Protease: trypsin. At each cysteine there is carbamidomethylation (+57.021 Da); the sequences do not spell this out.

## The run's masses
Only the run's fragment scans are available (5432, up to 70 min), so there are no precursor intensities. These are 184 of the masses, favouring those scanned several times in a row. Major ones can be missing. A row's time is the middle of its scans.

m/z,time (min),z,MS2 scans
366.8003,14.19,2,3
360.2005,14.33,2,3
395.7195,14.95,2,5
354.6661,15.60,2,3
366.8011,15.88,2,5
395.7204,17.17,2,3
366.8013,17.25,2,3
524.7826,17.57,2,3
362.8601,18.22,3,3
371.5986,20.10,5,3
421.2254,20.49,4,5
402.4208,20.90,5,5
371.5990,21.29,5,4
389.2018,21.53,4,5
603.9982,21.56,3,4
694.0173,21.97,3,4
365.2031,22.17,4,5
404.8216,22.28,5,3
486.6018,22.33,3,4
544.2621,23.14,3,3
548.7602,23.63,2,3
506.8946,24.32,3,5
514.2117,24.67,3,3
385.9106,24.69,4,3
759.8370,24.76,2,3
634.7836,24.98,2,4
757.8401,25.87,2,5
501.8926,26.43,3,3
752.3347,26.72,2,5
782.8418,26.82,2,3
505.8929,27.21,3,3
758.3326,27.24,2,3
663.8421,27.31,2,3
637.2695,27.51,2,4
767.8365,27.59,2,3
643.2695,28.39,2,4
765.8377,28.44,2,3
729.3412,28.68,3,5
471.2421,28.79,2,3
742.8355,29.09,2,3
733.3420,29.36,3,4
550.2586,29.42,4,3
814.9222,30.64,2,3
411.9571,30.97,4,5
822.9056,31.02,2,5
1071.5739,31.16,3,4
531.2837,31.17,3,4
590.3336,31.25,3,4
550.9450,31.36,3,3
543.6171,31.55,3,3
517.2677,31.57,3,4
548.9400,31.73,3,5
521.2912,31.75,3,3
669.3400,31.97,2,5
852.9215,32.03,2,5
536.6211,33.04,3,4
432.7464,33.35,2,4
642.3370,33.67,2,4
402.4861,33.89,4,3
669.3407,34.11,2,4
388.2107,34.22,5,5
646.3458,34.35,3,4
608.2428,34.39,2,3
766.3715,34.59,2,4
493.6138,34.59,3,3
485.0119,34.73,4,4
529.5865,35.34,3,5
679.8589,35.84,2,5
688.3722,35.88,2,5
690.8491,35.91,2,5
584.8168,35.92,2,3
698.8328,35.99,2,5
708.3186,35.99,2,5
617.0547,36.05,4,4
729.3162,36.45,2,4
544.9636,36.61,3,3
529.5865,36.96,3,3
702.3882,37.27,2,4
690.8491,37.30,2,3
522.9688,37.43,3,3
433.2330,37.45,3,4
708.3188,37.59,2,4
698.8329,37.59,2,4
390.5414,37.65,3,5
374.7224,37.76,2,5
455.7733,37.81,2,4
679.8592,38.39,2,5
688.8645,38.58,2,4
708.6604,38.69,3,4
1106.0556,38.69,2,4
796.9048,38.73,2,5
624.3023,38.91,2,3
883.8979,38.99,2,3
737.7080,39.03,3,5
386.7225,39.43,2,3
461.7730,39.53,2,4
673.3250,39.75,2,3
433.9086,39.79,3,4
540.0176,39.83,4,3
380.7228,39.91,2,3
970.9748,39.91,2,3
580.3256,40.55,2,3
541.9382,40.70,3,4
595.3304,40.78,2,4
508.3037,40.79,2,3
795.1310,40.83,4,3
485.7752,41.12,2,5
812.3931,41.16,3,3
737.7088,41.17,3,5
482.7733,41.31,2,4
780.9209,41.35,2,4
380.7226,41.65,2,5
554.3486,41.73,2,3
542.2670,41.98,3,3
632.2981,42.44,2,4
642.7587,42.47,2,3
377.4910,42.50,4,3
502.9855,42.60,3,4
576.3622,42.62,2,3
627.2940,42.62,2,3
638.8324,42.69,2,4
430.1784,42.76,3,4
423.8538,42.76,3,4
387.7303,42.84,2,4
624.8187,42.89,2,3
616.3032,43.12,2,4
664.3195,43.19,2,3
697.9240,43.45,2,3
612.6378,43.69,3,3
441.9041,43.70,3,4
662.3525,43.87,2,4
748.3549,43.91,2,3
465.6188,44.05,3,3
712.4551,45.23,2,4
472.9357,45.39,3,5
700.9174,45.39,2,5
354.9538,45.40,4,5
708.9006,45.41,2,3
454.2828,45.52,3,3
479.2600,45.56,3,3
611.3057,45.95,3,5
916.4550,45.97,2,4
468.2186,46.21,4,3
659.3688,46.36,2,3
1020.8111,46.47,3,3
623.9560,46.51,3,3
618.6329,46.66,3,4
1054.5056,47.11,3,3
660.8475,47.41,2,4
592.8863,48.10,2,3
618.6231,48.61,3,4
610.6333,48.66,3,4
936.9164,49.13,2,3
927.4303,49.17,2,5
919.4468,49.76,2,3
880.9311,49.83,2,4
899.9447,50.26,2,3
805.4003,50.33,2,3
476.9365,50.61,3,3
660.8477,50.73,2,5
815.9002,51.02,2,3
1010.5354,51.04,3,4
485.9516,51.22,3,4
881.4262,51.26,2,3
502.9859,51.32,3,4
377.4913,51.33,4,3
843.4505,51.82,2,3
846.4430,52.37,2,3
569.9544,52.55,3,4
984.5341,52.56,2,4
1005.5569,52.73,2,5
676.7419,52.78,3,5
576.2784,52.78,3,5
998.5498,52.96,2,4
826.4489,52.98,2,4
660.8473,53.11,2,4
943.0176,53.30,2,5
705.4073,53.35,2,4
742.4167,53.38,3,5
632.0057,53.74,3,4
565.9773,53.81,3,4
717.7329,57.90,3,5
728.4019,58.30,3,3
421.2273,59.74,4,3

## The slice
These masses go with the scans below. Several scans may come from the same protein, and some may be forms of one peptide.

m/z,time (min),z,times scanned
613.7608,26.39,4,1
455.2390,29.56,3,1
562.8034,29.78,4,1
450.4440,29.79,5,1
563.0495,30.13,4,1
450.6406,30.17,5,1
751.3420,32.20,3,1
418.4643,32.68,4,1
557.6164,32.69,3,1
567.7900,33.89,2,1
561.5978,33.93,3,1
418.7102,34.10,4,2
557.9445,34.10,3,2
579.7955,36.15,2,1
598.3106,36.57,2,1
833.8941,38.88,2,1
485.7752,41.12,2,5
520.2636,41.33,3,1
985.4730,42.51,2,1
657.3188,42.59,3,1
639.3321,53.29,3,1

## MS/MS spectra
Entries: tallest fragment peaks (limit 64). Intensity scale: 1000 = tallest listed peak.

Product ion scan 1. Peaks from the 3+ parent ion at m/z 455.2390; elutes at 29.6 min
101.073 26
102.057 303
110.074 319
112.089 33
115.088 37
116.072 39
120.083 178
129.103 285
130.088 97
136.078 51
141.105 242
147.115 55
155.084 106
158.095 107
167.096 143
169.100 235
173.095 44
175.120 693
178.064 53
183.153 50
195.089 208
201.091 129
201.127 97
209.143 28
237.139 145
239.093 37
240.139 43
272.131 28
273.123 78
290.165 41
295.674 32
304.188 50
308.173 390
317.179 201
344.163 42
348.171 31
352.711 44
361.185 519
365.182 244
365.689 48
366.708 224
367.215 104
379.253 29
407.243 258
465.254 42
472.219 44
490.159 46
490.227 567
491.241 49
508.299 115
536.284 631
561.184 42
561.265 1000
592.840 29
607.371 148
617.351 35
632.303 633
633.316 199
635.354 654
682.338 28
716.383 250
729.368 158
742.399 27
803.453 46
Possible sequences:
  GIHVEVPAAEADR: 98%
Labelled peaks:
101.073 26 (?)
102.057 303 (imm E)
110.074 319 (imm H)
112.089 33 (imm R-NH3)
115.088 37 (?)
116.072 39 (?)
120.083 178 (?)
129.103 285 (?)
130.088 97 (?)
136.078 51 (?)
141.105 242 (?)
147.115 55 (?)
155.084 106 (?)
158.095 107 (y1-NH3)
167.096 143 (?)
169.100 235 (?)
173.095 44 (?)
175.120 693 (y1)
178.064 53 (?)
183.153 50 (?)
195.089 208 (?)
201.091 129 (?)
201.127 97 (?)
209.143 28 (?)
237.139 145 (?)
239.093 37 (?)
240.139 43 (?)
272.131 28 (?)
273.123 78 (y2-NH3)
290.165 41 (b3-H2O)
295.674 32 (?)
304.188 50 (?)
308.173 390 (b3)
317.179 201 (?)
344.163 42 (?)
348.171 31 (?)
352.711 44 (?)
361.185 519 (y3)
365.182 244 (y7++)
365.689 48 (?)
366.708 224 (b7++)
367.215 104 (?)
379.253 29 (?)
407.243 258 (b4)
465.254 42 (?)
472.219 44 (y4-H2O)
490.159 46 (?)
490.227 567 (y4)
491.241 49 (?)
508.299 115 (?)
536.284 631 (b5)
561.184 42 (?)
561.265 1000 (y5)
592.840 29 (?)
607.371 148 (?)
617.351 35 (?)
632.303 633 (y6)
633.316 199 (?)
635.354 654 (b6)
682.338 28 (?)
716.383 250 (?)
729.368 158 (?)
742.399 27 (?)
803.453 46 (?)

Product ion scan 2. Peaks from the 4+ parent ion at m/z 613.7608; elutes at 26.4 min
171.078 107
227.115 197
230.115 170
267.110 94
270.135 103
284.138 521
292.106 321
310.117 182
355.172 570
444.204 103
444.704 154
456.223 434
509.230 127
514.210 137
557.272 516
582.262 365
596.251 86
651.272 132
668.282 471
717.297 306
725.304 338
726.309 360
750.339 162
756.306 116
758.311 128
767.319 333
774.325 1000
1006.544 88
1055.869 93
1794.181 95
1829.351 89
Possible sequences:
  GDHGFHVHEFGDNTQGCTTAGAH: 99%
Labelled peaks:
171.078 107 (?)
227.115 197 (y2)
230.115 170 (int. TQ)
267.110 94 (int. HE)
270.135 103 (y6-H2O++)
284.138 521 (y3)
292.106 321 (b3-H2O)
310.117 182 (b3)
355.172 570 (y4)
444.204 103 (b8++)
444.704 154 (?)
456.223 434 (y5)
509.230 127 (?)
514.210 137 (b5)
557.272 516 (y6)
582.262 365 (b10++)
596.251 86 (?)
651.272 132 (b6)
668.282 471 (b12++)
717.297 306 (y7)
725.304 338 (b13++)
726.309 360 (?)
750.339 162 (b7)
756.306 116 (y8-H2O)
758.311 128 (?)
767.319 333 (b14-NH3++)
774.325 1000 (y8)
1006.544 88 (?)
1055.869 93 (?)
1794.181 95 (?)
1829.351 89 (?)

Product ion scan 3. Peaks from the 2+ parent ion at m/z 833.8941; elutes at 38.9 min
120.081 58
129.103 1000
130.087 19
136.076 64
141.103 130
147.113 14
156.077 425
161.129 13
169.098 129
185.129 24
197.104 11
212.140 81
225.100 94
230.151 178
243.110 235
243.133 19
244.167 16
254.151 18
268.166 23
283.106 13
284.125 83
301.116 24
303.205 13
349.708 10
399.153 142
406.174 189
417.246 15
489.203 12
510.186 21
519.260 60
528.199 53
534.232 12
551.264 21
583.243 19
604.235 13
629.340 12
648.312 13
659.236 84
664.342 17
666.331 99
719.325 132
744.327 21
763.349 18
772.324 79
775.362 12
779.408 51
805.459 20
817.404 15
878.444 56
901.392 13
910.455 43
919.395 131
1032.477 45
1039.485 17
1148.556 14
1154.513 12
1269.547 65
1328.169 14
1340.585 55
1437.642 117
Possible sequences:
  TKPADDEMLFIYSH: 99%
Labelled peaks:
120.081 58 (imm F)
129.103 1000 (?)
130.087 19 (?)
136.076 64 (imm Y)
141.103 130 (int. PA-CO)
147.113 14 (?)
156.077 425 (y1)
161.129 13 (?)
169.098 129 (int. PA)
185.129 24 (?)
197.104 11 (?)
212.140 81 (b2-H2O)
225.100 94 (y2-H2O)
230.151 178 (b2)
243.110 235 (y2)
243.133 19 (?)
244.167 16 (?)
254.151 18 (?)
268.166 23 (?)
283.106 13 (?)
284.125 83 (int. PAD)
301.116 24 (?)
303.205 13 (?)
349.708 10 (?)
399.153 142 (int. PADD)
406.174 189 (y3)
417.246 15 (?)
489.203 12 (int. DEML)
510.186 21 (?)
519.260 60 (y4)
528.199 53 (int. PADDE)
534.232 12 (?)
551.264 21 (?)
583.243 19 (?)
604.235 13 (?)
629.340 12 (?)
648.312 13 (y5-H2O)
659.236 84 (int. PADDEM)
664.342 17 (?)
666.331 99 (y5)
719.325 132 (y12++)
744.327 21 (?)
763.349 18 (?)
772.324 79 (?)
775.362 12 (?)
779.408 51 (y6)
805.459 20 (?)
817.404 15 (?)
878.444 56 (?)
901.392 13 (?)
910.455 43 (y7)
919.395 131 (?)
1032.477 45 (?)
1039.485 17 (y8)
1148.556 14 (?)
1154.513 12 (y9)
1269.547 65 (y10)
1328.169 14 (?)
1340.585 55 (y11)
1437.642 117 (y12)

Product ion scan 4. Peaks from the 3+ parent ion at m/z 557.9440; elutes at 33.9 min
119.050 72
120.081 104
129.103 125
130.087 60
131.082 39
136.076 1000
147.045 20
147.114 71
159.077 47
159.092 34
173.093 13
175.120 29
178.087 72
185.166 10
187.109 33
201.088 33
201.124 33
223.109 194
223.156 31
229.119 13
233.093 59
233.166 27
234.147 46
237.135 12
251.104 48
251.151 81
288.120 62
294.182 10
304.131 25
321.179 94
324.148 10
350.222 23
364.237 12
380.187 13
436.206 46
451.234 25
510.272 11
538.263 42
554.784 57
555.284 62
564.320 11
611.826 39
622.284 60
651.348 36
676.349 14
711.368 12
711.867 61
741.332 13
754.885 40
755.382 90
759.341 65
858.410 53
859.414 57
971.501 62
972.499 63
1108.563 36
Possible sequences:
  YSAELHLVHWN(deam)SSK: 99%
Labelled peaks:
119.050 72 (?)
120.081 104 (?)
129.103 125 (y1-H2O)
130.087 60 (y1-NH3)
131.082 39 (int. SA-CO)
136.076 1000 (imm Y)
147.045 20 (?)
147.114 71 (y1)
159.077 47 (int. SA)
159.092 34 (imm W)
173.093 13 (int. AE-CO)
175.120 29 (?)
178.087 72 (?)
185.166 10 (?)
187.109 33 (?)
201.088 33 (int. AE)
201.124 33 (?)
223.109 194 (a2)
223.156 31 (int. LH-CO)
229.119 13 (?)
233.093 59 (b2-H2O)
233.166 27 (?)
234.147 46 (y2)
237.135 12 (int. VH)
251.104 48 (b2)
251.151 81 (int. LH)
288.120 62 (int. SAE)
294.182 10 (?)
304.131 25 (b3-H2O)
321.179 94 (y3)
324.148 10 (int. HW)
350.222 23 (int. HLV)
364.237 12 (int. LHL)
380.187 13 (?)
436.206 46 (y4)
451.234 25 (int. AELH)
510.272 11 (?)
538.263 42 (?)
554.784 57 (y9++)
555.284 62 (y9++ isotope)
564.320 11 (?)
611.826 39 (?)
622.284 60 (y5)
651.348 36 (?)
676.349 14 (?)
711.368 12 (y12++)
711.867 61 (?)
741.332 13 (y6-H2O)
754.885 40 (y13++)
755.382 90 (?)
759.341 65 (y6)
858.410 53 (y7)
859.414 57 (y7 isotope)
971.501 62 (y8)
972.499 63 (y8 isotope)
1108.563 36 (y9)

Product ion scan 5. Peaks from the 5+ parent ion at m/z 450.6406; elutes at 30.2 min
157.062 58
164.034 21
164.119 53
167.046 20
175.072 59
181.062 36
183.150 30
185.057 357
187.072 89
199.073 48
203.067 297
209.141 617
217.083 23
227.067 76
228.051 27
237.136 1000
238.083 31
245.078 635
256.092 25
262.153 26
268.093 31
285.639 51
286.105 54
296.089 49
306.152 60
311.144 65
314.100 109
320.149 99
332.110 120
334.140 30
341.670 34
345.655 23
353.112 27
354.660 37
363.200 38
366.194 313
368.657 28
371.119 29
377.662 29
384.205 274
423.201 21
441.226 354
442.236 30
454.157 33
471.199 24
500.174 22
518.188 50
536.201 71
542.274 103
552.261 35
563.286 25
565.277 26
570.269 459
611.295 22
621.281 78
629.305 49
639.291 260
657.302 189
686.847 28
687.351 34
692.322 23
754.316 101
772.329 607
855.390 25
Possible sequences:
  AAVHDAALKPLAVHYEQ(deam)ATSR: 55%
  other: 45%
Labelled peaks:
157.062 58 (?)
164.034 21 (?)
164.119 53 (?)
167.046 20 (?)
175.072 59 (?)
181.062 36 (?)
183.150 30 (?)
185.057 357 (?)
187.072 89 (?)
199.073 48 (?)
203.067 297 (?)
209.141 617 (?)
217.083 23 (?)
227.067 76 (?)
228.051 27 (?)
237.136 1000 (?)
238.083 31 (?)
245.078 635 (?)
256.092 25 (?)
262.153 26 (y2)
268.093 31 (?)
285.639 51 (?)
286.105 54 (?)
296.089 49 (?)
306.152 60 (?)
311.144 65 (?)
314.100 109 (?)
320.149 99 (?)
332.110 120 (?)
334.140 30 (?)
341.670 34 (?)
345.655 23 (?)
353.112 27 (?)
354.660 37 (?)
363.200 38 (y3)
366.194 313 (b8-H2O++)
368.657 28 (?)
371.119 29 (?)
377.662 29 (?)
384.205 274 (?)
423.201 21 (?)
441.226 354 (?)
442.236 30 (?)
454.157 33 (?)
471.199 24 (?)
500.174 22 (?)
518.188 50 (?)
536.201 71 (?)
542.274 103 (?)
552.261 35 (?)
563.286 25 (y5)
565.277 26 (b6)
570.269 459 (?)
611.295 22 (?)
621.281 78 (?)
629.305 49 (y11-H2O++)
639.291 260 (?)
657.302 189 (?)
686.847 28 (y12++)
687.351 34 (y12++ isotope)
692.322 23 (y6)
754.316 101 (?)
772.329 607 (?)
855.390 25 (y7)

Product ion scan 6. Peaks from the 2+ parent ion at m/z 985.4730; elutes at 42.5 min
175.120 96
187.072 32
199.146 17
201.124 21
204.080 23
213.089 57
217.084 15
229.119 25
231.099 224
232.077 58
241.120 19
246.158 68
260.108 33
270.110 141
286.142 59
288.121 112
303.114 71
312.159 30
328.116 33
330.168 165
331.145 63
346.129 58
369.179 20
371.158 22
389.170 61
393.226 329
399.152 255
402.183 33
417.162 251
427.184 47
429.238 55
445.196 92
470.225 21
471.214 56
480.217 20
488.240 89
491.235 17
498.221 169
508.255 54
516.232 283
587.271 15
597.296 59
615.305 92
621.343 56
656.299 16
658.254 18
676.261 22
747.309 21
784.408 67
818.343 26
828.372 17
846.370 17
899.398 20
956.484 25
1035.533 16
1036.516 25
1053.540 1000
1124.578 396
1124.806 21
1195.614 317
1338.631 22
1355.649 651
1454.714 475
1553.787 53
Possible sequences:
  ADTEVVCAAPTAYIDFAR: 99%
Labelled peaks:
175.120 96 (y1)
187.072 32 (b2)
199.146 17 (int. VV)
201.124 21 (int. EV-CO)
204.080 23 (int. CA-CO)
213.089 57 (int. TE-H2O)
217.084 15 (int. DT)
229.119 25 (int. EV)
231.099 224 (int. TE)
232.077 58 (int. CA)
241.120 19 (?)
246.158 68 (y2)
260.108 33 (int. VC)
270.110 141 (b3-H2O)
286.142 59 (?)
288.121 112 (b3)
303.114 71 (int. CAA)
312.159 30 (int. TEV-H2O)
328.116 33 (int. DTE-H2O)
330.168 165 (int. TEV)
331.145 63 (int. VCA)
346.129 58 (int. DTE)
369.179 20 (?)
371.158 22 (?)
389.170 61 (a4)
393.226 329 (y3)
399.152 255 (b4-H2O)
402.183 33 (int. VCAA)
417.162 251 (b4)
427.184 47 (?)
429.238 55 (int. TEVV)
445.196 92 (int. DTEV)
470.225 21 (?)
471.214 56 (?)
480.217 20 (?)
488.240 89 (a5)
491.235 17 (?)
498.221 169 (b5-H2O)
508.255 54 (y4)
516.232 283 (b5)
587.271 15 (?)
597.296 59 (b6-H2O)
615.305 92 (b6)
621.343 56 (y5)
656.299 16 (?)
658.254 18 (?)
676.261 22 (?)
747.309 21 (?)
784.408 67 (y6)
818.343 26 (?)
828.372 17 (?)
846.370 17 (b8)
899.398 20 (b9-H2O)
956.484 25 (y8)
1035.533 16 (y9-H2O)
1036.516 25 (y9-NH3)
1053.540 1000 (y9)
1124.578 396 (y10)
1124.806 21 (?)
1195.614 317 (y11)
1338.631 22 (y12-NH3)
1355.649 651 (y12)
1454.714 475 (y13)
1553.787 53 (y14)

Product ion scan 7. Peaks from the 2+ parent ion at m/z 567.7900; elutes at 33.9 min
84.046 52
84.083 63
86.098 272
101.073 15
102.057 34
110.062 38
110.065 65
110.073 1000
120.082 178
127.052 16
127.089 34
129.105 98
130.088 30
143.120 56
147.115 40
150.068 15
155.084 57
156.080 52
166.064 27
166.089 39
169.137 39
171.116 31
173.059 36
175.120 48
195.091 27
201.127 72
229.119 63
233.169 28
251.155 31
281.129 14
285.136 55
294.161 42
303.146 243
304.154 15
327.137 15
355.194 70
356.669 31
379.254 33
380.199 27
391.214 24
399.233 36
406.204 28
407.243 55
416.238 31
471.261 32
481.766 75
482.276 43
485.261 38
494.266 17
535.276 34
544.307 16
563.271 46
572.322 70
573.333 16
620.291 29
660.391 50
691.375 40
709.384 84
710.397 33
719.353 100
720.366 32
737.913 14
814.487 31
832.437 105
Possible sequences:
  GDGPVHGVIHF: 99%
Labelled peaks:
84.046 52 (?)
84.083 63 (?)
86.098 272 (imm L/I)
101.073 15 (?)
102.057 34 (?)
110.062 38 (?)
110.065 65 (?)
110.073 1000 (imm H)
120.082 178 (imm F)
127.052 16 (?)
127.089 34 (int. GP-CO)
129.105 98 (?)
130.088 30 (?)
143.120 56 (?)
147.115 40 (?)
150.068 15 (?)
155.084 57 (int. GP)
156.080 52 (?)
166.064 27 (?)
166.089 39 (y1)
169.137 39 (?)
171.116 31 (?)
173.059 36 (b2)
175.120 48 (?)
195.091 27 (int. HG)
201.127 72 (?)
229.119 63 (?)
233.169 28 (?)
251.155 31 (?)
281.129 14 (?)
285.136 55 (y2-H2O)
294.161 42 (?)
303.146 243 (y2)
304.154 15 (?)
327.137 15 (b4)
355.194 70 (y6++)
356.669 31 (?)
379.254 33 (?)
380.199 27 (?)
391.214 24 (int. GPVH)
399.233 36 (?)
406.204 28 (?)
407.243 55 (int. HGVI)
416.238 31 (y3)
471.261 32 (?)
481.766 75 (y9++)
482.276 43 (?)
485.261 38 (b10++)
494.266 17 (?)
535.276 34 (?)
544.307 16 (?)
563.271 46 (b6)
572.322 70 (y5)
573.333 16 (?)
620.291 29 (b7)
660.391 50 (?)
691.375 40 (?)
709.384 84 (y6)
710.397 33 (?)
719.353 100 (b8)
720.366 32 (?)
737.913 14 (?)
814.487 31 (?)
832.437 105 (b9)

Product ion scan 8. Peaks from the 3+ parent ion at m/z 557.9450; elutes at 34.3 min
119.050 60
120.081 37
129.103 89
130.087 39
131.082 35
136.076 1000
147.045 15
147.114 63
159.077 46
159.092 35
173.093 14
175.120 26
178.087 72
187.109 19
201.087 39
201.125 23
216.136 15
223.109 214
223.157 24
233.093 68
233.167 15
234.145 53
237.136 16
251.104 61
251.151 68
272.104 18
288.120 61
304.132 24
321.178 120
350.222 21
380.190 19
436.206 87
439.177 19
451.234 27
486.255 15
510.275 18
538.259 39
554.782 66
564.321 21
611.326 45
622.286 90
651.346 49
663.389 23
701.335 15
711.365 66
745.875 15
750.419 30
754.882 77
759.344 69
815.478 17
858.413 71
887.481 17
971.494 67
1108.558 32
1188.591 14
The same precursor as scan 4 and at about the same time. Recurring here: scan 4's y5, y6, y7, y8, y9, y9++, y12++ and y13++.
Possible sequences:
  YSAELHLVHWN(deam)SSK: 99%
Labelled peaks:
119.050 60 (?)
120.081 37 (?)
129.103 89 (y1-H2O)
130.087 39 (y1-NH3)
131.082 35 (int. SA-CO)
136.076 1000 (imm Y)
147.045 15 (?)
147.114 63 (y1)
159.077 46 (int. SA)
159.092 35 (imm W)
173.093 14 (int. AE-CO)
175.120 26 (?)
178.087 72 (?)
187.109 19 (?)
201.087 39 (int. AE)
201.125 23 (?)
216.136 15 (y2-H2O)
223.109 214 (a2)
223.157 24 (int. LH-CO)
233.093 68 (b2-H2O)
233.167 15 (?)
234.145 53 (y2)
237.136 16 (int. VH)
251.104 61 (b2)
251.151 68 (int. LH)
272.104 18 (?)
288.120 61 (int. SAE)
304.132 24 (b3-H2O)
321.178 120 (y3)
350.222 21 (int. HLV)
380.190 19 (?)
436.206 87 (y4)
439.177 19 (int. HWN(deam))
451.234 27 (int. AELH)
486.255 15 (y8++)
510.275 18 (?)
538.259 39 (?)
554.782 66 (y9++)
564.321 21 (?)
611.326 45 (y10++)
622.286 90 (y5)
651.346 49 (?)
663.389 23 (?)
701.335 15 (b6)
711.365 66 (y12++)
745.875 15 (y13-H2O++)
750.419 30 (?)
754.882 77 (y13++)
759.344 69 (y6)
815.478 17 (?)
858.413 71 (y7)
887.481 17 (?)
971.494 67 (y8)
1108.558 32 (y9)
1188.591 14 (?)

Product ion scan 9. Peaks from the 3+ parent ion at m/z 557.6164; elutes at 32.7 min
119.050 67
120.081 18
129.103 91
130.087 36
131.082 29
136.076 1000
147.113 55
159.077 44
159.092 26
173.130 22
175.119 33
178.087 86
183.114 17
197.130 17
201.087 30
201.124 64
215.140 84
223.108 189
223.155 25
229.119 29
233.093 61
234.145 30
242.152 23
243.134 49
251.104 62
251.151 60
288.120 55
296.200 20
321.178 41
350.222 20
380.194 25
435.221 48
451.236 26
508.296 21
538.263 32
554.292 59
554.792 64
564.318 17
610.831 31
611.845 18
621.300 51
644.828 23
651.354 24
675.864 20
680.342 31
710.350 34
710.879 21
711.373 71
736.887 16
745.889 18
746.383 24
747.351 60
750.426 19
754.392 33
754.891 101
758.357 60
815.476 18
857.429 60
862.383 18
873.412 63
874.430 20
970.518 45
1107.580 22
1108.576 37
Compared with scan 4, this peptide measures about 0.98 Da lighter. Shared peaks include scan 4's b2, y1, y2 and y3. Shifted by that mass: that scan's y4 to 435.221, y5 to 621.300, y6 to 758.357, y7 to 857.429, y8 to 970.518.
Possible sequences:
  YSAELHLVHWNSSK: 99%
Labelled peaks:
119.050 67 (?)
120.081 18 (?)
129.103 91 (y1-H2O)
130.087 36 (y1-NH3)
131.082 29 (int. SA-CO)
136.076 1000 (imm Y)
147.113 55 (y1)
159.077 44 (int. SA)
159.092 26 (imm W)
173.130 22 (?)
175.119 33 (?)
178.087 86 (?)
183.114 17 (?)
197.130 17 (?)
201.087 30 (int. AE)
201.124 64 (?)
215.140 84 (int. EL-CO)
223.108 189 (a2)
223.155 25 (int. LH-CO)
229.119 29 (?)
233.093 61 (b2-H2O)
234.145 30 (y2)
242.152 23 (?)
243.134 49 (int. EL)
251.104 62 (b2)
251.151 60 (int. LH)
288.120 55 (int. SAE)
296.200 20 (?)
321.178 41 (y3)
350.222 20 (int. HLV)
380.194 25 (int. ELH)
435.221 48 (y4)
451.236 26 (?)
508.296 21 (?)
538.263 32 (?)
554.292 59 (y9++)
554.792 64 (y9++ isotope)
564.318 17 (?)
610.831 31 (y10++)
611.845 18 (?)
621.300 51 (y5)
644.828 23 (?)
651.354 24 (?)
675.864 20 (?)
680.342 31 (?)
710.350 34 (b12-H2O++)
710.879 21 (y12++)
711.373 71 (?)
736.887 16 (?)
745.889 18 (?)
746.383 24 (?)
747.351 60 (?)
750.426 19 (?)
754.392 33 (y13++)
754.891 101 (?)
758.357 60 (y6)
815.476 18 (?)
857.429 60 (y7)
862.383 18 (?)
873.412 63 (?)
874.430 20 (?)
970.518 45 (y8)
1107.580 22 (y9)
1108.576 37 (?)

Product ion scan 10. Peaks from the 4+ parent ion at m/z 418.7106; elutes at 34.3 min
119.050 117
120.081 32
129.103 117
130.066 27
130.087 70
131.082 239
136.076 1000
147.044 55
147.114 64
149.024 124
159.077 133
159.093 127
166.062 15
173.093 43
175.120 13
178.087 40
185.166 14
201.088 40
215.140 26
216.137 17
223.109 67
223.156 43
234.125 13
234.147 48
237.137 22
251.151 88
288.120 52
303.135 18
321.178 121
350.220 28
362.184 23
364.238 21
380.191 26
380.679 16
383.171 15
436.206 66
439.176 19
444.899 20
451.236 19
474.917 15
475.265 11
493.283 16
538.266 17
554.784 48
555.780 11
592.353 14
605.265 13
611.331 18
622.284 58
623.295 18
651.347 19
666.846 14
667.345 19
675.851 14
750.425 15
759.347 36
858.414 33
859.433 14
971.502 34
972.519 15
Same neutral mass as scan 8, in a different charge state and at about the same time. Recurring here: scan 8's y3, y4, y5, y6, y7, y8, y9++ and y10++.
Possible sequences:
  YSAELHLVHWN(deam)SSK: 99%
Labelled peaks:
119.050 117 (?)
120.081 32 (?)
129.103 117 (y1-H2O)
130.066 27 (?)
130.087 70 (y1-NH3)
131.082 239 (int. SA-CO)
136.076 1000 (imm Y)
147.044 55 (?)
147.114 64 (y1)
149.024 124 (?)
159.077 133 (int. SA)
159.093 127 (imm W)
166.062 15 (?)
173.093 43 (int. AE-CO)
175.120 13 (?)
178.087 40 (?)
185.166 14 (?)
201.088 40 (int. AE)
215.140 26 (?)
216.137 17 (y2-H2O)
223.109 67 (a2)
223.156 43 (int. LH-CO)
234.125 13 (?)
234.147 48 (y2)
237.137 22 (int. VH)
251.151 88 (int. LH)
288.120 52 (int. SAE)
303.135 18 (y5-NH3++)
321.178 121 (y3)
350.220 28 (int. HLV)
362.184 23 (?)
364.238 21 (int. LHL)
380.191 26 (?)
380.679 16 (?)
383.171 15 (?)
436.206 66 (y4)
439.176 19 (int. HWN(deam))
444.899 20 (?)
451.236 19 (int. AELH)
474.917 15 (?)
475.265 11 (?)
493.283 16 (int. ELHL)
538.266 17 (?)
554.784 48 (y9++)
555.780 11 (?)
592.353 14 (?)
605.265 13 (y5-NH3)
611.331 18 (y10++)
622.284 58 (y5)
623.295 18 (?)
651.347 19 (?)
666.846 14 (y11-H2O++)
667.345 19 (y11-H2O++ isotope)
675.851 14 (y11++)
750.425 15 (?)
759.347 36 (y6)
858.414 33 (y7)
859.433 14 (?)
971.502 34 (y8)
972.519 15 (?)

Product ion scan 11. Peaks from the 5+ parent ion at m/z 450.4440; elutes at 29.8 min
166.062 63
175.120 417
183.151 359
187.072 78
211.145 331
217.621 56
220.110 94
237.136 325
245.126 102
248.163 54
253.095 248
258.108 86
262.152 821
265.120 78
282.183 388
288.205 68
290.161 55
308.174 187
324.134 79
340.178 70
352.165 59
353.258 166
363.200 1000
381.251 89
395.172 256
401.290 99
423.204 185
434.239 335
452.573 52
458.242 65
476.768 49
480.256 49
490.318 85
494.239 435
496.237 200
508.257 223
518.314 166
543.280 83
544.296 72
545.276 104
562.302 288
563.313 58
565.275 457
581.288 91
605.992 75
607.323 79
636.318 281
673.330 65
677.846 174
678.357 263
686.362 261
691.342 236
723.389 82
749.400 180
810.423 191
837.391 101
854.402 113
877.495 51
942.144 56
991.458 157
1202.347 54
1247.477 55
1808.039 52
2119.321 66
Possible sequences:
  AAVHDAALKPLAVHYEQATSR: 99%
Labelled peaks:
166.062 63 (?)
175.120 417 (y1)
183.151 359 (int. PL-CO)
187.072 78 (int. DA)
211.145 331 (int. PL)
217.621 56 (y4++)
220.110 94 (?)
237.136 325 (int. VH)
245.126 102 (y2-NH3)
248.163 54 (?)
253.095 248 (int. HD)
258.108 86 (int. EQ)
262.152 821 (y2)
265.120 78 (?)
282.183 388 (int. PLA)
288.205 68 (?)
290.161 55 (?)
308.174 187 (int. AVH)
324.134 79 (int. HDA)
340.178 70 (?)
352.165 59 (int. VHD)
353.258 166 (?)
363.200 1000 (y3)
381.251 89 (int. PLAV)
395.172 256 (int. HDAA)
401.290 99 (?)
423.204 185 (int. AVHD)
434.239 335 (y4)
452.573 52 (?)
458.242 65 (?)
476.768 49 (?)
480.256 49 (?)
490.318 85 (?)
494.239 435 (b5)
496.237 200 (y8++)
508.257 223 (?)
518.314 166 (int. PLAVH)
543.280 83 (?)
544.296 72 (?)
545.276 104 (y5-NH3)
562.302 288 (y5)
563.313 58 (?)
565.275 457 (b6)
581.288 91 (y10++)
605.992 75 (?)
607.323 79 (?)
636.318 281 (b7)
673.330 65 (y6-H2O)
677.846 174 (y12-NH3++)
678.357 263 (?)
686.362 261 (y12++)
691.342 236 (y6)
723.389 82 (?)
749.400 180 (b8)
810.423 191 (?)
837.391 101 (y7-NH3)
854.402 113 (y7)
877.495 51 (b9)
942.144 56 (?)
991.458 157 (y8)
1202.347 54 (?)
1247.477 55 (?)
1808.039 52 (?)
2119.321 66 (?)

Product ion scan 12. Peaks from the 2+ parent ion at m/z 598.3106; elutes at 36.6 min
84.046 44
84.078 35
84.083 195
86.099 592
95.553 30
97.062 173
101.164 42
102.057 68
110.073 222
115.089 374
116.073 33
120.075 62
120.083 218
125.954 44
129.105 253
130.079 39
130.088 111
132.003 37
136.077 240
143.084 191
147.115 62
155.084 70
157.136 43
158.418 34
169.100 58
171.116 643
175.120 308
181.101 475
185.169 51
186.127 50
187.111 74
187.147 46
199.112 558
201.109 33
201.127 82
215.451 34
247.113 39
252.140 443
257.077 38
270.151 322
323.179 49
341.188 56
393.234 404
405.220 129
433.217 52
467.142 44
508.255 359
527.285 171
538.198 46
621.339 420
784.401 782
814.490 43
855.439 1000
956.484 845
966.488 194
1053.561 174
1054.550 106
Relative to scan 6, the neutral mass is about 774.32 Da lighter. Shared peaks include that scan's y1, y4, y5, y6 and y8.
Possible sequences:
  AAPTAYIDFAR: 99%
Labelled peaks:
84.046 44 (?)
84.078 35 (?)
84.083 195 (?)
86.099 592 (imm L/I)
95.553 30 (?)
97.062 173 (?)
101.164 42 (?)
102.057 68 (?)
110.073 222 (?)
115.089 374 (a2)
116.073 33 (?)
120.075 62 (?)
120.083 218 (imm F)
125.954 44 (?)
129.105 253 (?)
130.079 39 (?)
130.088 111 (?)
132.003 37 (?)
136.077 240 (imm Y)
143.084 191 (b2)
147.115 62 (?)
155.084 70 (?)
157.136 43 (?)
158.418 34 (?)
169.100 58 (int. AP)
171.116 643 (?)
175.120 308 (y1)
181.101 475 (?)
185.169 51 (?)
186.127 50 (?)
187.111 74 (?)
187.147 46 (?)
199.112 558 (?)
201.109 33 (?)
201.127 82 (?)
215.451 34 (?)
247.113 39 (?)
252.140 443 (?)
257.077 38 (?)
270.151 322 (?)
323.179 49 (?)
341.188 56 (b4)
393.234 404 (?)
405.220 129 (?)
433.217 52 (?)
467.142 44 (?)
508.255 359 (y4)
527.285 171 (?)
538.198 46 (?)
621.339 420 (y5)
784.401 782 (y6)
814.490 43 (?)
855.439 1000 (y7)
956.484 845 (y8)
966.488 194 (?)
1053.561 174 (?)
1054.550 106 (?)

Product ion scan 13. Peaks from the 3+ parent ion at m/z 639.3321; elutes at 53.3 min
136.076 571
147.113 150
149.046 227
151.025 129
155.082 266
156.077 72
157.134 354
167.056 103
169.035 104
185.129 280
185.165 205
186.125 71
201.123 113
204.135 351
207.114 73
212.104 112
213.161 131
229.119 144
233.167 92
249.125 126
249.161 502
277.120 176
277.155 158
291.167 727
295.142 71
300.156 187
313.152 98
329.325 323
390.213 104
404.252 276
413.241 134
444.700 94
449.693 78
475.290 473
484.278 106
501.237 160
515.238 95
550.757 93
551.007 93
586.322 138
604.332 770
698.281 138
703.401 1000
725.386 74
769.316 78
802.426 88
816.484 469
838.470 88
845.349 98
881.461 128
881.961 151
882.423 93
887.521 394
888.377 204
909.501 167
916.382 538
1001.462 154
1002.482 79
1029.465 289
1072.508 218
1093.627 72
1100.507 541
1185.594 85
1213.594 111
Possible sequences:
  GPGTSFEFALAIVEALSGK, carrying a sodium ion in place of a proton (+21.982 Da) at an undetermined site: 90%
Labelled peaks:
136.076 571 (?)
147.113 150 (y1)
149.046 227 (?)
151.025 129 (?)
155.082 266 (b2)
156.077 72 (?)
157.134 354 (int. AL-CO)
167.056 103 (?)
169.035 104 (?)
185.129 280 (int. AL)
185.165 205 (int. IV-CO)
186.125 71 (y2-H2O)
201.123 113 (int. LS)
204.135 351 (y2)
207.114 73 (?)
212.104 112 (b3)
213.161 131 (int. IV)
229.119 144 (int. VE)
233.167 92 (?)
249.125 126 (?)
249.161 502 (?)
277.120 176 (?)
277.155 158 (?)
291.167 727 (y3)
295.142 71 (b4-H2O)
300.156 187 (int. VEA)
313.152 98 (b4)
329.325 323 (?)
390.213 104 (?)
404.252 276 (y4)
413.241 134 (int. AIVE)
444.700 94 (?)
449.693 78 (?)
475.290 473 (y5)
484.278 106 (?)
501.237 160 (?)
515.238 95 (?)
550.757 93 (?)
551.007 93 (?)
586.322 138 (y6-H2O)
604.332 770 (y6)
698.281 138 (b7)
703.401 1000 (y7)
725.386 74 (?)
769.316 78 (?)
802.426 88 (y15++)
816.484 469 (y8)
838.470 88 (?)
845.349 98 (b8)
881.461 128 (y17++)
881.961 151 (y17++ isotope)
882.423 93 (?)
887.521 394 (y9)
888.377 204 (?)
909.501 167 (?)
916.382 538 (b9)
1001.462 154 (?)
1002.482 79 (?)
1029.465 289 (b10)
1072.508 218 (a11)
1093.627 72 (?)
1100.507 541 (b11)
1185.594 85 (a12)
1213.594 111 (b12)

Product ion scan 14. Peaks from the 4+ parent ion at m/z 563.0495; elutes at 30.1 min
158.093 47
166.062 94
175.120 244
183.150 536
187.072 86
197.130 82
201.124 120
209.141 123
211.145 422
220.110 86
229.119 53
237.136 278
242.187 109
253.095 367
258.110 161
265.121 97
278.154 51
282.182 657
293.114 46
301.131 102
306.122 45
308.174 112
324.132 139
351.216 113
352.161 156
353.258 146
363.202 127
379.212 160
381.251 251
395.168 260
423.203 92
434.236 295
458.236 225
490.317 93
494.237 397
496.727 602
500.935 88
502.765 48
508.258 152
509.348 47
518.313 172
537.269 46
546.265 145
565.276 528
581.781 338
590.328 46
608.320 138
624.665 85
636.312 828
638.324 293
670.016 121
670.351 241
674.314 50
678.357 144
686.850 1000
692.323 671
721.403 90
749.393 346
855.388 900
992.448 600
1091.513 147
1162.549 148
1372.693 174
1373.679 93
Compared with scan 11, this peptide measures about 0.99 Da heavier. Recurring here: scan 11's b5, b6, b7, b8, y1, y3 and y4. Shifted by that mass, divided by the ion's charge: that scan's y6 to 692.323, y7 to 855.388, y8 to 992.448, y8++ to 496.727, y10++ to 581.781.
Possible sequences:
  AAVHDAALKPLAVHYEQ(deam)ATSR: 98%
Labelled peaks:
158.093 47 (y1-NH3)
166.062 94 (?)
175.120 244 (y1)
183.150 536 (int. PL-CO)
187.072 86 (int. DA)
197.130 82 (?)
201.124 120 (?)
209.141 123 (int. VH-CO)
211.145 422 (int. PL)
220.110 86 (?)
229.119 53 (?)
237.136 278 (int. VH)
242.187 109 (int. LK)
253.095 367 (int. HD)
258.110 161 (int. DAA)
265.121 97 (int. YE-CO)
278.154 51 (?)
282.182 657 (int. PLA)
293.114 46 (int. YE)
301.131 102 (int. HY)
306.122 45 (?)
308.174 112 (int. AVH)
324.132 139 (int. HDA)
351.216 113 (a4)
352.161 156 (int. VHD)
353.258 146 (?)
363.202 127 (y3)
379.212 160 (b4)
381.251 251 (int. PLAV)
395.168 260 (int. HDAA)
423.203 92 (int. AVHD)
434.236 295 (y4)
458.236 225 (y12+++)
490.317 93 (?)
494.237 397 (b5)
496.727 602 (y8++)
500.935 88 (y13+++)
502.765 48 (y18++++)
508.258 152 (?)
509.348 47 (?)
518.313 172 (int. PLAVH)
537.269 46 (?)
546.265 145 (y9++)
565.276 528 (b6)
581.781 338 (y10++)
590.328 46 (?)
608.320 138 (a7)
624.665 85 (?)
636.312 828 (b7)
638.324 293 (y11++)
670.016 121 (y18+++)
670.351 241 (y18+++ isotope)
674.314 50 (y6-H2O)
678.357 144 (?)
686.850 1000 (y12++)
692.323 671 (y6)
721.403 90 (a8)
749.393 346 (b8)
855.388 900 (y7)
992.448 600 (y8)
1091.513 147 (y9)
1162.549 148 (y10)
1372.693 174 (y12)
1373.679 93 (?)

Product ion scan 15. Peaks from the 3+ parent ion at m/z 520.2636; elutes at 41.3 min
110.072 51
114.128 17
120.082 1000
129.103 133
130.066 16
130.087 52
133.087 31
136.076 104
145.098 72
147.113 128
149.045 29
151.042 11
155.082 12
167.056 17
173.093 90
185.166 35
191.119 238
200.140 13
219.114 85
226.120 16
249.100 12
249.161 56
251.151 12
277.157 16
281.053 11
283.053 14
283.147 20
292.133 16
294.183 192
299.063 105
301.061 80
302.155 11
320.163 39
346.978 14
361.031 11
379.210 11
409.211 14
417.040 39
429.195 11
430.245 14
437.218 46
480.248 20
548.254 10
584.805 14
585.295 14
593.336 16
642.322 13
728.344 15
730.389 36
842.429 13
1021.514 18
Possible sequences:
  FATAFYQHLADFK: 99%
Labelled peaks:
110.072 51 (imm H)
114.128 17 (?)
120.082 1000 (imm F)
129.103 133 (y1-H2O)
130.066 16 (?)
130.087 52 (y1-NH3)
133.087 31 (?)
136.076 104 (imm Y)
145.098 72 (int. AT-CO)
147.113 128 (y1)
149.045 29 (?)
151.042 11 (?)
155.082 12 (int. AT-H2O)
167.056 17 (?)
173.093 90 (int. AT)
185.166 35 (?)
191.119 238 (a2)
200.140 13 (?)
219.114 85 (b2)
226.120 16 (?)
249.100 12 (?)
249.161 56 (?)
251.151 12 (int. HL)
277.157 16 (y2-NH3)
281.053 11 (?)
283.053 14 (?)
283.147 20 (?)
292.133 16 (int. YQ)
294.183 192 (y2)
299.063 105 (?)
301.061 80 (?)
302.155 11 (b3-H2O)
320.163 39 (b3)
346.978 14 (?)
361.031 11 (?)
379.210 11 (int. QHL)
409.211 14 (y3)
417.040 39 (?)
429.195 11 (?)
430.245 14 (?)
437.218 46 (int. HLAD)
480.248 20 (y4)
548.254 10 (?)
584.805 14 (?)
585.295 14 (?)
593.336 16 (y5)
642.322 13 (?)
728.344 15 (?)
730.389 36 (y6)
842.429 13 (?)
1021.514 18 (y8)

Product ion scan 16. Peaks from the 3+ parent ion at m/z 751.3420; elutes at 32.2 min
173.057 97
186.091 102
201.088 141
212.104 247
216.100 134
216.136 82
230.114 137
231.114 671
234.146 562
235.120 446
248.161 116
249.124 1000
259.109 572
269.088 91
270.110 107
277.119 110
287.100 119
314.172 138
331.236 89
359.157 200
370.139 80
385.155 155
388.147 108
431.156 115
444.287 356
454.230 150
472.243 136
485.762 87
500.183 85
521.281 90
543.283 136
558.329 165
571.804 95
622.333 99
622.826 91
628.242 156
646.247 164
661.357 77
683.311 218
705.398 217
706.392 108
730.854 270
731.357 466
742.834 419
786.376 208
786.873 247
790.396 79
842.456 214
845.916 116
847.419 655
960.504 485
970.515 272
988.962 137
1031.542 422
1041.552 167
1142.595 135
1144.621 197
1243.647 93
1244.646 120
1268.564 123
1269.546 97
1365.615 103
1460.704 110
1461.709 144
Possible sequences:
  EFGDNTQGCTTAGAHFNPLSK: 99%
Labelled peaks:
173.057 97 (?)
186.091 102 (?)
201.088 141 (?)
212.104 247 (int. TAG-H2O)
216.100 134 (?)
216.136 82 (y2-H2O)
230.114 137 (int. TAG)
231.114 671 (?)
234.146 562 (y2)
235.120 446 (?)
248.161 116 (?)
249.124 1000 (a2)
259.109 572 (b2-H2O)
269.088 91 (?)
270.110 107 (?)
277.119 110 (b2)
287.100 119 (int. GDN)
314.172 138 (?)
331.236 89 (?)
359.157 200 (?)
370.139 80 (?)
385.155 155 (?)
388.147 108 (int. GDNT)
431.156 115 (b4-H2O)
444.287 356 (y4)
454.230 150 (?)
472.243 136 (?)
485.762 87 (y9++)
500.183 85 (?)
521.281 90 (y10++)
543.283 136 (?)
558.329 165 (y5)
571.804 95 (y11++)
622.333 99 (y12++)
622.826 91 (?)
628.242 156 (?)
646.247 164 (b6-H2O)
661.357 77 (?)
683.311 218 (?)
705.398 217 (y6)
706.392 108 (?)
730.854 270 (y14++)
731.357 466 (y14++ isotope)
742.834 419 (?)
786.376 208 (y15-NH3++)
786.873 247 (y15-NH3++ isotope)
790.396 79 (?)
842.456 214 (y7)
845.916 116 (?)
847.419 655 (?)
960.504 485 (?)
970.515 272 (y9)
988.962 137 (?)
1031.542 422 (?)
1041.552 167 (y10)
1142.595 135 (y11)
1144.621 197 (?)
1243.647 93 (y12)
1244.646 120 (y12 isotope)
1268.564 123 (?)
1269.546 97 (?)
1365.615 103 (?)
1460.704 110 (y14)
1461.709 144 (y14 isotope)

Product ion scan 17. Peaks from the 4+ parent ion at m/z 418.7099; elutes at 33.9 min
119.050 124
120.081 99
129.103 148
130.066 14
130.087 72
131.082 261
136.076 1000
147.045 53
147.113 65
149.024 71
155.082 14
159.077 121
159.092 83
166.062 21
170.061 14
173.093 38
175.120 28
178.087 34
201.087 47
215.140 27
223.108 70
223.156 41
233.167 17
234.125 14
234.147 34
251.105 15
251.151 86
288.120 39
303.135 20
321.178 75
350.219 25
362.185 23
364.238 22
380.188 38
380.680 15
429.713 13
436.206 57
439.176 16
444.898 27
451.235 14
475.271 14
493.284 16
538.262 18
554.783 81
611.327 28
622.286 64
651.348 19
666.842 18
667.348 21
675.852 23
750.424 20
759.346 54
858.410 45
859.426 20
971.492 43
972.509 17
Same neutral mass as scan 4, in a different charge state and at about the same time. Recurring here: that scan's y2, y3, y4, y5, y6, y7, y8 and y9++.
Possible sequences:
  YSAELHLVHWN(deam)SSK: 99%
Labelled peaks:
119.050 124 (?)
120.081 99 (?)
129.103 148 (y1-H2O)
130.066 14 (?)
130.087 72 (y1-NH3)
131.082 261 (int. SA-CO)
136.076 1000 (imm Y)
147.045 53 (?)
147.113 65 (y1)
149.024 71 (?)
155.082 14 (?)
159.077 121 (int. SA)
159.092 83 (imm W)
166.062 21 (?)
170.061 14 (?)
173.093 38 (int. AE-CO)
175.120 28 (?)
178.087 34 (?)
201.087 47 (int. AE)
215.140 27 (?)
223.108 70 (a2)
223.156 41 (int. LH-CO)
233.167 17 (?)
234.125 14 (?)
234.147 34 (y2)
251.105 15 (b2)
251.151 86 (int. LH)
288.120 39 (int. SAE)
303.135 20 (y5-NH3++)
321.178 75 (y3)
350.219 25 (int. HLV)
362.185 23 (?)
364.238 22 (int. LHL)
380.188 38 (?)
380.680 15 (?)
429.713 13 (y7++)
436.206 57 (y4)
439.176 16 (int. HWN(deam))
444.898 27 (?)
451.235 14 (int. AELH)
475.271 14 (?)
493.284 16 (?)
538.262 18 (?)
554.783 81 (y9++)
611.327 28 (y10++)
622.286 64 (y5)
651.348 19 (?)
666.842 18 (y11-H2O++)
667.348 21 (y11-H2O++ isotope)
675.852 23 (y11++)
750.424 20 (?)
759.346 54 (y6)
858.410 45 (y7)
859.426 20 (?)
971.492 43 (y8)
972.509 17 (?)

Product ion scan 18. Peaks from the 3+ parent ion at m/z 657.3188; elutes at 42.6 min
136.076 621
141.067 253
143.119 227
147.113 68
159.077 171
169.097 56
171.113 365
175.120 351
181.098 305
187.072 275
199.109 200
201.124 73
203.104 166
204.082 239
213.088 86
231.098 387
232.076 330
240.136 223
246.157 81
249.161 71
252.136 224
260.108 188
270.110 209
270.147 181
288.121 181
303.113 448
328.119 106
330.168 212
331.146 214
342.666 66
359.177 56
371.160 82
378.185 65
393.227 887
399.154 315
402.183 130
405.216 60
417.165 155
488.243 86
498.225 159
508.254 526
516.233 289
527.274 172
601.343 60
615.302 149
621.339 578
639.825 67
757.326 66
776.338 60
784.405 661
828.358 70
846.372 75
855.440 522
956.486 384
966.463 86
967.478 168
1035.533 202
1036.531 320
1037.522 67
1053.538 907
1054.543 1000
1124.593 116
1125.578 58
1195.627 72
Same neutral mass as scan 6, in a different charge state and at about the same time. Recurring here: scan 6's y2, y3, y4, y5, y6, y8, y9 and y11.
Possible sequences:
  ADTEVVCAAPTAYIDFAR: 99%
Labelled peaks:
136.076 621 (imm Y)
141.067 253 (?)
143.119 227 (?)
147.113 68 (?)
159.077 171 (a2)
169.097 56 (int. AP)
171.113 365 (int. PT-CO)
175.120 351 (y1)
181.098 305 (int. PT-H2O)
187.072 275 (b2)
199.109 200 (int. PT)
201.124 73 (?)
203.104 166 (int. TE-CO)
204.082 239 (int. CA-CO)
213.088 86 (int. TE-H2O)
231.098 387 (int. TE)
232.076 330 (int. CA)
240.136 223 (int. AAP)
246.157 81 (y2)
249.161 71 (?)
252.136 224 (int. APT-H2O)
260.108 188 (int. VC)
270.110 209 (b3-H2O)
270.147 181 (int. APT)
288.121 181 (b3)
303.113 448 (int. CAA)
328.119 106 (?)
330.168 212 (int. TEV)
331.146 214 (int. VCA)
342.666 66 (?)
359.177 56 (int. VVC)
371.160 82 (?)
378.185 65 (?)
393.227 887 (y3)
399.154 315 (b4-H2O)
402.183 130 (int. VCAA)
405.216 60 (?)
417.165 155 (b4)
488.243 86 (?)
498.225 159 (b5-H2O)
508.254 526 (y4)
516.233 289 (b5)
527.274 172 (y9++)
601.343 60 (?)
615.302 149 (b6)
621.339 578 (y5)
639.825 67 (?)
757.326 66 (b7-H2O)
776.338 60 (?)
784.405 661 (y6)
828.358 70 (b8-H2O)
846.372 75 (b8)
855.440 522 (y7)
956.486 384 (y8)
966.463 86 (?)
967.478 168 (?)
1035.533 202 (y9-H2O)
1036.531 320 (?)
1037.522 67 (?)
1053.538 907 (y9)
1054.543 1000 (y9 isotope)
1124.593 116 (?)
1125.578 58 (?)
1195.627 72 (y11)

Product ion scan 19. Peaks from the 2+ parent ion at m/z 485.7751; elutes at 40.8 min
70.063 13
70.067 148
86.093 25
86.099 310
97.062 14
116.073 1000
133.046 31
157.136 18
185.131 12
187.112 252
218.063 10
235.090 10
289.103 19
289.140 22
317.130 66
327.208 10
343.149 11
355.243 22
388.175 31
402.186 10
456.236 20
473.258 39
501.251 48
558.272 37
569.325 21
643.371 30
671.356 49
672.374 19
Possible sequences:
  LACGVIGIAP: 80%
  other: 20%
Labelled peaks:
70.063 13 (?)
70.067 148 (imm P)
86.093 25 (?)
86.099 310 (imm L/I)
97.062 14 (?)
116.073 1000 (?)
133.046 31 (?)
157.136 18 (a2)
185.131 12 (b2)
187.112 252 (?)
218.063 10 (?)
235.090 10 (?)
289.103 19 (?)
289.140 22 (?)
317.130 66 (int. CGV)
327.208 10 (?)
343.149 11 (?)
355.243 22 (?)
388.175 31 (?)
402.186 10 (b4)
456.236 20 (?)
473.258 39 (a5)
501.251 48 (b5)
558.272 37 (?)
569.325 21 (?)
643.371 30 (?)
671.356 49 (b7)
672.374 19 (?)

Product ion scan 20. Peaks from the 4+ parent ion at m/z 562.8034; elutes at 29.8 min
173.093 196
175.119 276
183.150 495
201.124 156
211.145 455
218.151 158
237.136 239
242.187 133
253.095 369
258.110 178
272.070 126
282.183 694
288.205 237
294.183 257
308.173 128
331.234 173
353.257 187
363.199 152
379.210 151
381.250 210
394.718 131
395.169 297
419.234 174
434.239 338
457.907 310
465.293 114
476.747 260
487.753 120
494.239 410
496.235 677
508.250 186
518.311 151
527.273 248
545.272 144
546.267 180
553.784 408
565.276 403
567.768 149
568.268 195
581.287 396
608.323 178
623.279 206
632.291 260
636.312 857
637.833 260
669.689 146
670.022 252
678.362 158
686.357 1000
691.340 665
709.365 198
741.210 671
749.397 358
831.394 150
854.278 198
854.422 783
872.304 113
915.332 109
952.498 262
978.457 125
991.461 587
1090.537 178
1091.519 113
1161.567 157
Same neutral mass as scan 11, at another charge and at about the same time. Recurring here: scan 11's y1, y3, y4, y6, y8, y8++, y10++ and y12++.
Possible sequences:
  AAVHDAALKPLAVHYEQATSR: 99%
Labelled peaks:
173.093 196 (int. AT)
175.119 276 (y1)
183.150 495 (int. PL-CO)
201.124 156 (?)
211.145 455 (int. PL)
218.151 158 (?)
237.136 239 (int. VH)
242.187 133 (int. LK)
253.095 369 (int. HD)
258.110 178 (int. EQ)
272.070 126 (?)
282.183 694 (int. PLA)
288.205 237 (?)
294.183 257 (?)
308.173 128 (int. AVH)
331.234 173 (?)
353.257 187 (?)
363.199 152 (y3)
379.210 151 (b4)
381.250 210 (int. PLAV)
394.718 131 (?)
395.169 297 (int. HDAA)
419.234 174 (?)
434.239 338 (y4)
457.907 310 (y12+++)
465.293 114 (?)
476.747 260 (?)
487.753 120 (?)
494.239 410 (b5)
496.235 677 (y8++)
508.250 186 (?)
518.311 151 (int. PLAVH)
527.273 248 (?)
545.272 144 (y5-NH3)
546.267 180 (?)
553.784 408 (?)
565.276 403 (b6)
567.768 149 (?)
568.268 195 (?)
581.287 396 (y10++)
608.323 178 (?)
623.279 206 (?)
632.291 260 (?)
636.312 857 (b7)
637.833 260 (y11++)
669.689 146 (y18+++)
670.022 252 (y18+++ isotope)
678.362 158 (?)
686.357 1000 (y12++)
691.340 665 (y6)
709.365 198 (?)
741.210 671 (?)
749.397 358 (b8)
831.394 150 (?)
854.278 198 (?)
854.422 783 (?)
872.304 113 (?)
915.332 109 (?)
952.498 262 (?)
978.457 125 (?)
991.461 587 (y8)
1090.537 178 (y9)
1091.519 113 (?)
1161.567 157 (y10)

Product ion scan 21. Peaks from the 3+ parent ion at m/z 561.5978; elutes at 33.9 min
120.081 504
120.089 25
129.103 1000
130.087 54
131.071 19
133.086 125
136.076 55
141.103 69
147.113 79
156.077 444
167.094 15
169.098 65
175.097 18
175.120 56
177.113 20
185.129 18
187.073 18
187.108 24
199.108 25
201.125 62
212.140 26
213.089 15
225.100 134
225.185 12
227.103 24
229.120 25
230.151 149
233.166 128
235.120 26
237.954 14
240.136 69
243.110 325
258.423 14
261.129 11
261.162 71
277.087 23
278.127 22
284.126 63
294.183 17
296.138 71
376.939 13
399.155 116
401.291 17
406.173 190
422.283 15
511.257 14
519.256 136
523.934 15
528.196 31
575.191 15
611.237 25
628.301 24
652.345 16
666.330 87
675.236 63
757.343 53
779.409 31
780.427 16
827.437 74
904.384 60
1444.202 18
Compared with scan 3, the neutral mass is about 16.00 Da heavier. Shared peaks include scan 3's b2, y1, y2, y3, y4, y5 and y6.
Possible sequences:
  TKPADDEM(ox)LFIYSH: 99%
Labelled peaks:
120.081 504 (imm F)
120.089 25 (?)
129.103 1000 (?)
130.087 54 (?)
131.071 19 (?)
133.086 125 (?)
136.076 55 (imm Y)
141.103 69 (int. PA-CO)
147.113 79 (?)
156.077 444 (y1)
167.094 15 (?)
169.098 65 (int. PA)
175.097 18 (?)
175.120 56 (?)
177.113 20 (?)
185.129 18 (?)
187.073 18 (int. AD)
187.108 24 (?)
199.108 25 (?)
201.125 62 (?)
212.140 26 (b2-H2O)
213.089 15 (?)
225.100 134 (y2-H2O)
225.185 12 (?)
227.103 24 (?)
229.120 25 (?)
230.151 149 (b2)
233.166 128 (int. LF-CO)
235.120 26 (?)
237.954 14 (?)
240.136 69 (?)
243.110 325 (y2)
258.423 14 (?)
261.129 11 (int. M(ox)L)
261.162 71 (int. LF)
277.087 23 (int. EM(ox))
278.127 22 (?)
284.126 63 (int. PAD)
294.183 17 (?)
296.138 71 (?)
376.939 13 (?)
399.155 116 (int. PADD)
401.291 17 (?)
406.173 190 (y3)
422.283 15 (?)
511.257 14 (int. FIYS)
519.256 136 (y4)
523.934 15 (?)
528.196 31 (int. PADDE)
575.191 15 (?)
611.237 25 (?)
628.301 24 (b6)
652.345 16 (?)
666.330 87 (y5)
675.236 63 (int. PADDEM(ox))
757.343 53 (b7)
779.409 31 (y6)
780.427 16 (?)
827.437 74 (?)
904.384 60 (b8)
1444.202 18 (?)

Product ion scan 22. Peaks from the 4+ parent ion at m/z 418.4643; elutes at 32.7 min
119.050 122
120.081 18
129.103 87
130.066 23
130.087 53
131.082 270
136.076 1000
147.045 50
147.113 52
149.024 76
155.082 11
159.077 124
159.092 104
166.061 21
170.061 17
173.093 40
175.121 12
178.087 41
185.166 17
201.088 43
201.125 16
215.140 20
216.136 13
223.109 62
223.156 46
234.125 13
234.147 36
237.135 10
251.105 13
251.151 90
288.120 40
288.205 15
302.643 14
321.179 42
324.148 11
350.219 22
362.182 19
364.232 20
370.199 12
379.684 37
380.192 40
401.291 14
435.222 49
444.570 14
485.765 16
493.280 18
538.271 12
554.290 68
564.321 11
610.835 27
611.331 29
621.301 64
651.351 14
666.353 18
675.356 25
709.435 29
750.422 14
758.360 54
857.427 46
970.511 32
The same neutral mass as scan 9, at another charge and at about the same time. Recurring here: that scan's y3, y4, y5, y6, y7, y8, y9++ and y10++.
Possible sequences:
  YSAELHLVHWNSSK: 99%
Labelled peaks:
119.050 122 (?)
120.081 18 (?)
129.103 87 (y1-H2O)
130.066 23 (?)
130.087 53 (y1-NH3)
131.082 270 (int. SA-CO)
136.076 1000 (imm Y)
147.045 50 (?)
147.113 52 (y1)
149.024 76 (?)
155.082 11 (?)
159.077 124 (int. SA)
159.092 104 (imm W)
166.061 21 (?)
170.061 17 (?)
173.093 40 (int. AE-CO)
175.121 12 (?)
178.087 41 (?)
185.166 17 (?)
201.088 43 (int. AE)
201.125 16 (?)
215.140 20 (?)
216.136 13 (y2-H2O)
223.109 62 (a2)
223.156 46 (int. LH-CO)
234.125 13 (?)
234.147 36 (y2)
237.135 10 (int. VH)
251.105 13 (b2)
251.151 90 (int. LH)
288.120 40 (int. SAE)
288.205 15 (?)
302.643 14 (y5-NH3++)
321.179 42 (y3)
324.148 11 (int. HW)
350.219 22 (int. HLV)
362.182 19 (int. ELH-H2O)
364.232 20 (?)
370.199 12 (?)
379.684 37 (y6++)
380.192 40 (int. ELH)
401.291 14 (?)
435.222 49 (y4)
444.570 14 (?)
485.765 16 (y8++)
493.280 18 (int. ELHL)
538.271 12 (?)
554.290 68 (y9++)
564.321 11 (?)
610.835 27 (y10++)
611.331 29 (?)
621.301 64 (y5)
651.351 14 (?)
666.353 18 (y11-H2O++)
675.356 25 (y11++)
709.435 29 (?)
750.422 14 (?)
758.360 54 (y6)
857.427 46 (y7)
970.511 32 (y8)

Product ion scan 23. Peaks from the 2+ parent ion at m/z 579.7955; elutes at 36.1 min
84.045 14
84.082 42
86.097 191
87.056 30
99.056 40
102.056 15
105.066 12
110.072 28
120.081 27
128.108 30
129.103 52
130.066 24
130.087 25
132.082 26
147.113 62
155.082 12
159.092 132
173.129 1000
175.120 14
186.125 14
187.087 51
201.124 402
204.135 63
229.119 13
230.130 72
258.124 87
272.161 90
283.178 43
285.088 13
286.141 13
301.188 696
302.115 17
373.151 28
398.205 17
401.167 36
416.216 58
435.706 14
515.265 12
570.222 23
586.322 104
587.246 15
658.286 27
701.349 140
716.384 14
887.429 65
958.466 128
Possible sequences:
  SIAWDGLDPGK: 99%
Labelled peaks:
84.045 14 (?)
84.082 42 (imm K-NH3)
86.097 191 (imm L/I)
87.056 30 (?)
99.056 40 (?)
102.056 15 (?)
105.066 12 (?)
110.072 28 (?)
120.081 27 (?)
128.108 30 (?)
129.103 52 (y1-H2O)
130.066 24 (?)
130.087 25 (y1-NH3)
132.082 26 (?)
147.113 62 (y1)
155.082 12 (int. PG)
159.092 132 (imm W)
173.129 1000 (a2)
175.120 14 (?)
186.125 14 (y2-H2O)
187.087 51 (?)
201.124 402 (b2)
204.135 63 (y2)
229.119 13 (int. LD)
230.130 72 (int. AW-CO)
258.124 87 (int. AW)
272.161 90 (b3)
283.178 43 (y3-H2O)
285.088 13 (?)
286.141 13 (int. DGL)
301.188 696 (y3)
302.115 17 (int. WD)
373.151 28 (int. AWD)
398.205 17 (y4-H2O)
401.167 36 (int. DGLD)
416.216 58 (y4)
435.706 14 (y8-NH3++)
515.265 12 (?)
570.222 23 (?)
586.322 104 (y6)
587.246 15 (?)
658.286 27 (?)
701.349 140 (y7)
716.384 14 (?)
887.429 65 (y8)
958.466 128 (y9)

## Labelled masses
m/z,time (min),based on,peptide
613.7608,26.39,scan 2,GDHGFHVHEFGDNTQGCTTAGAH
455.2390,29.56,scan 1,GIHVEVPAAEADR
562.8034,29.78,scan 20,AAVHDAALKPLAVHYEQATSR
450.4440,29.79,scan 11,AAVHDAALKPLAVHYEQATSR
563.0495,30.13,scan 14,AAVHDAALKPLAVHYEQ(deam)ATSR
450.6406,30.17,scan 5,AAVHDAALKPLAVHYEQ(deam)ATSR (uncertain)
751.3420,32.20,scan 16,EFGDNTQGCTTAGAHFNPLSK
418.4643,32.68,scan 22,YSAELHLVHWNSSK
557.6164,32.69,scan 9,YSAELHLVHWNSSK
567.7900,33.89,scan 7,GDGPVHGVIHF
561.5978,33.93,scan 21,TKPADDEM(ox)LFIYSH
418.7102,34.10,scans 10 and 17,YSAELHLVHWN(deam)SSK
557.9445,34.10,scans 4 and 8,YSAELHLVHWN(deam)SSK
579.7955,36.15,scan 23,SIAWDGLDPGK
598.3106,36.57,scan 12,AAPTAYIDFAR
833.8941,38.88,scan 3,TKPADDEMLFIYSH
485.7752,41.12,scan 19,LACGVIGIAP (uncertain)
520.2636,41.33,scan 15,FATAFYQHLADFK
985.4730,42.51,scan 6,ADTEVVCAAPTAYIDFAR
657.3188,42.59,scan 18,ADTEVVCAAPTAYIDFAR
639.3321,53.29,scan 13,GPGTSFEFALAIVEALSGK with a sodium ion in place of a proton (+21.982 Da) (unlocalised)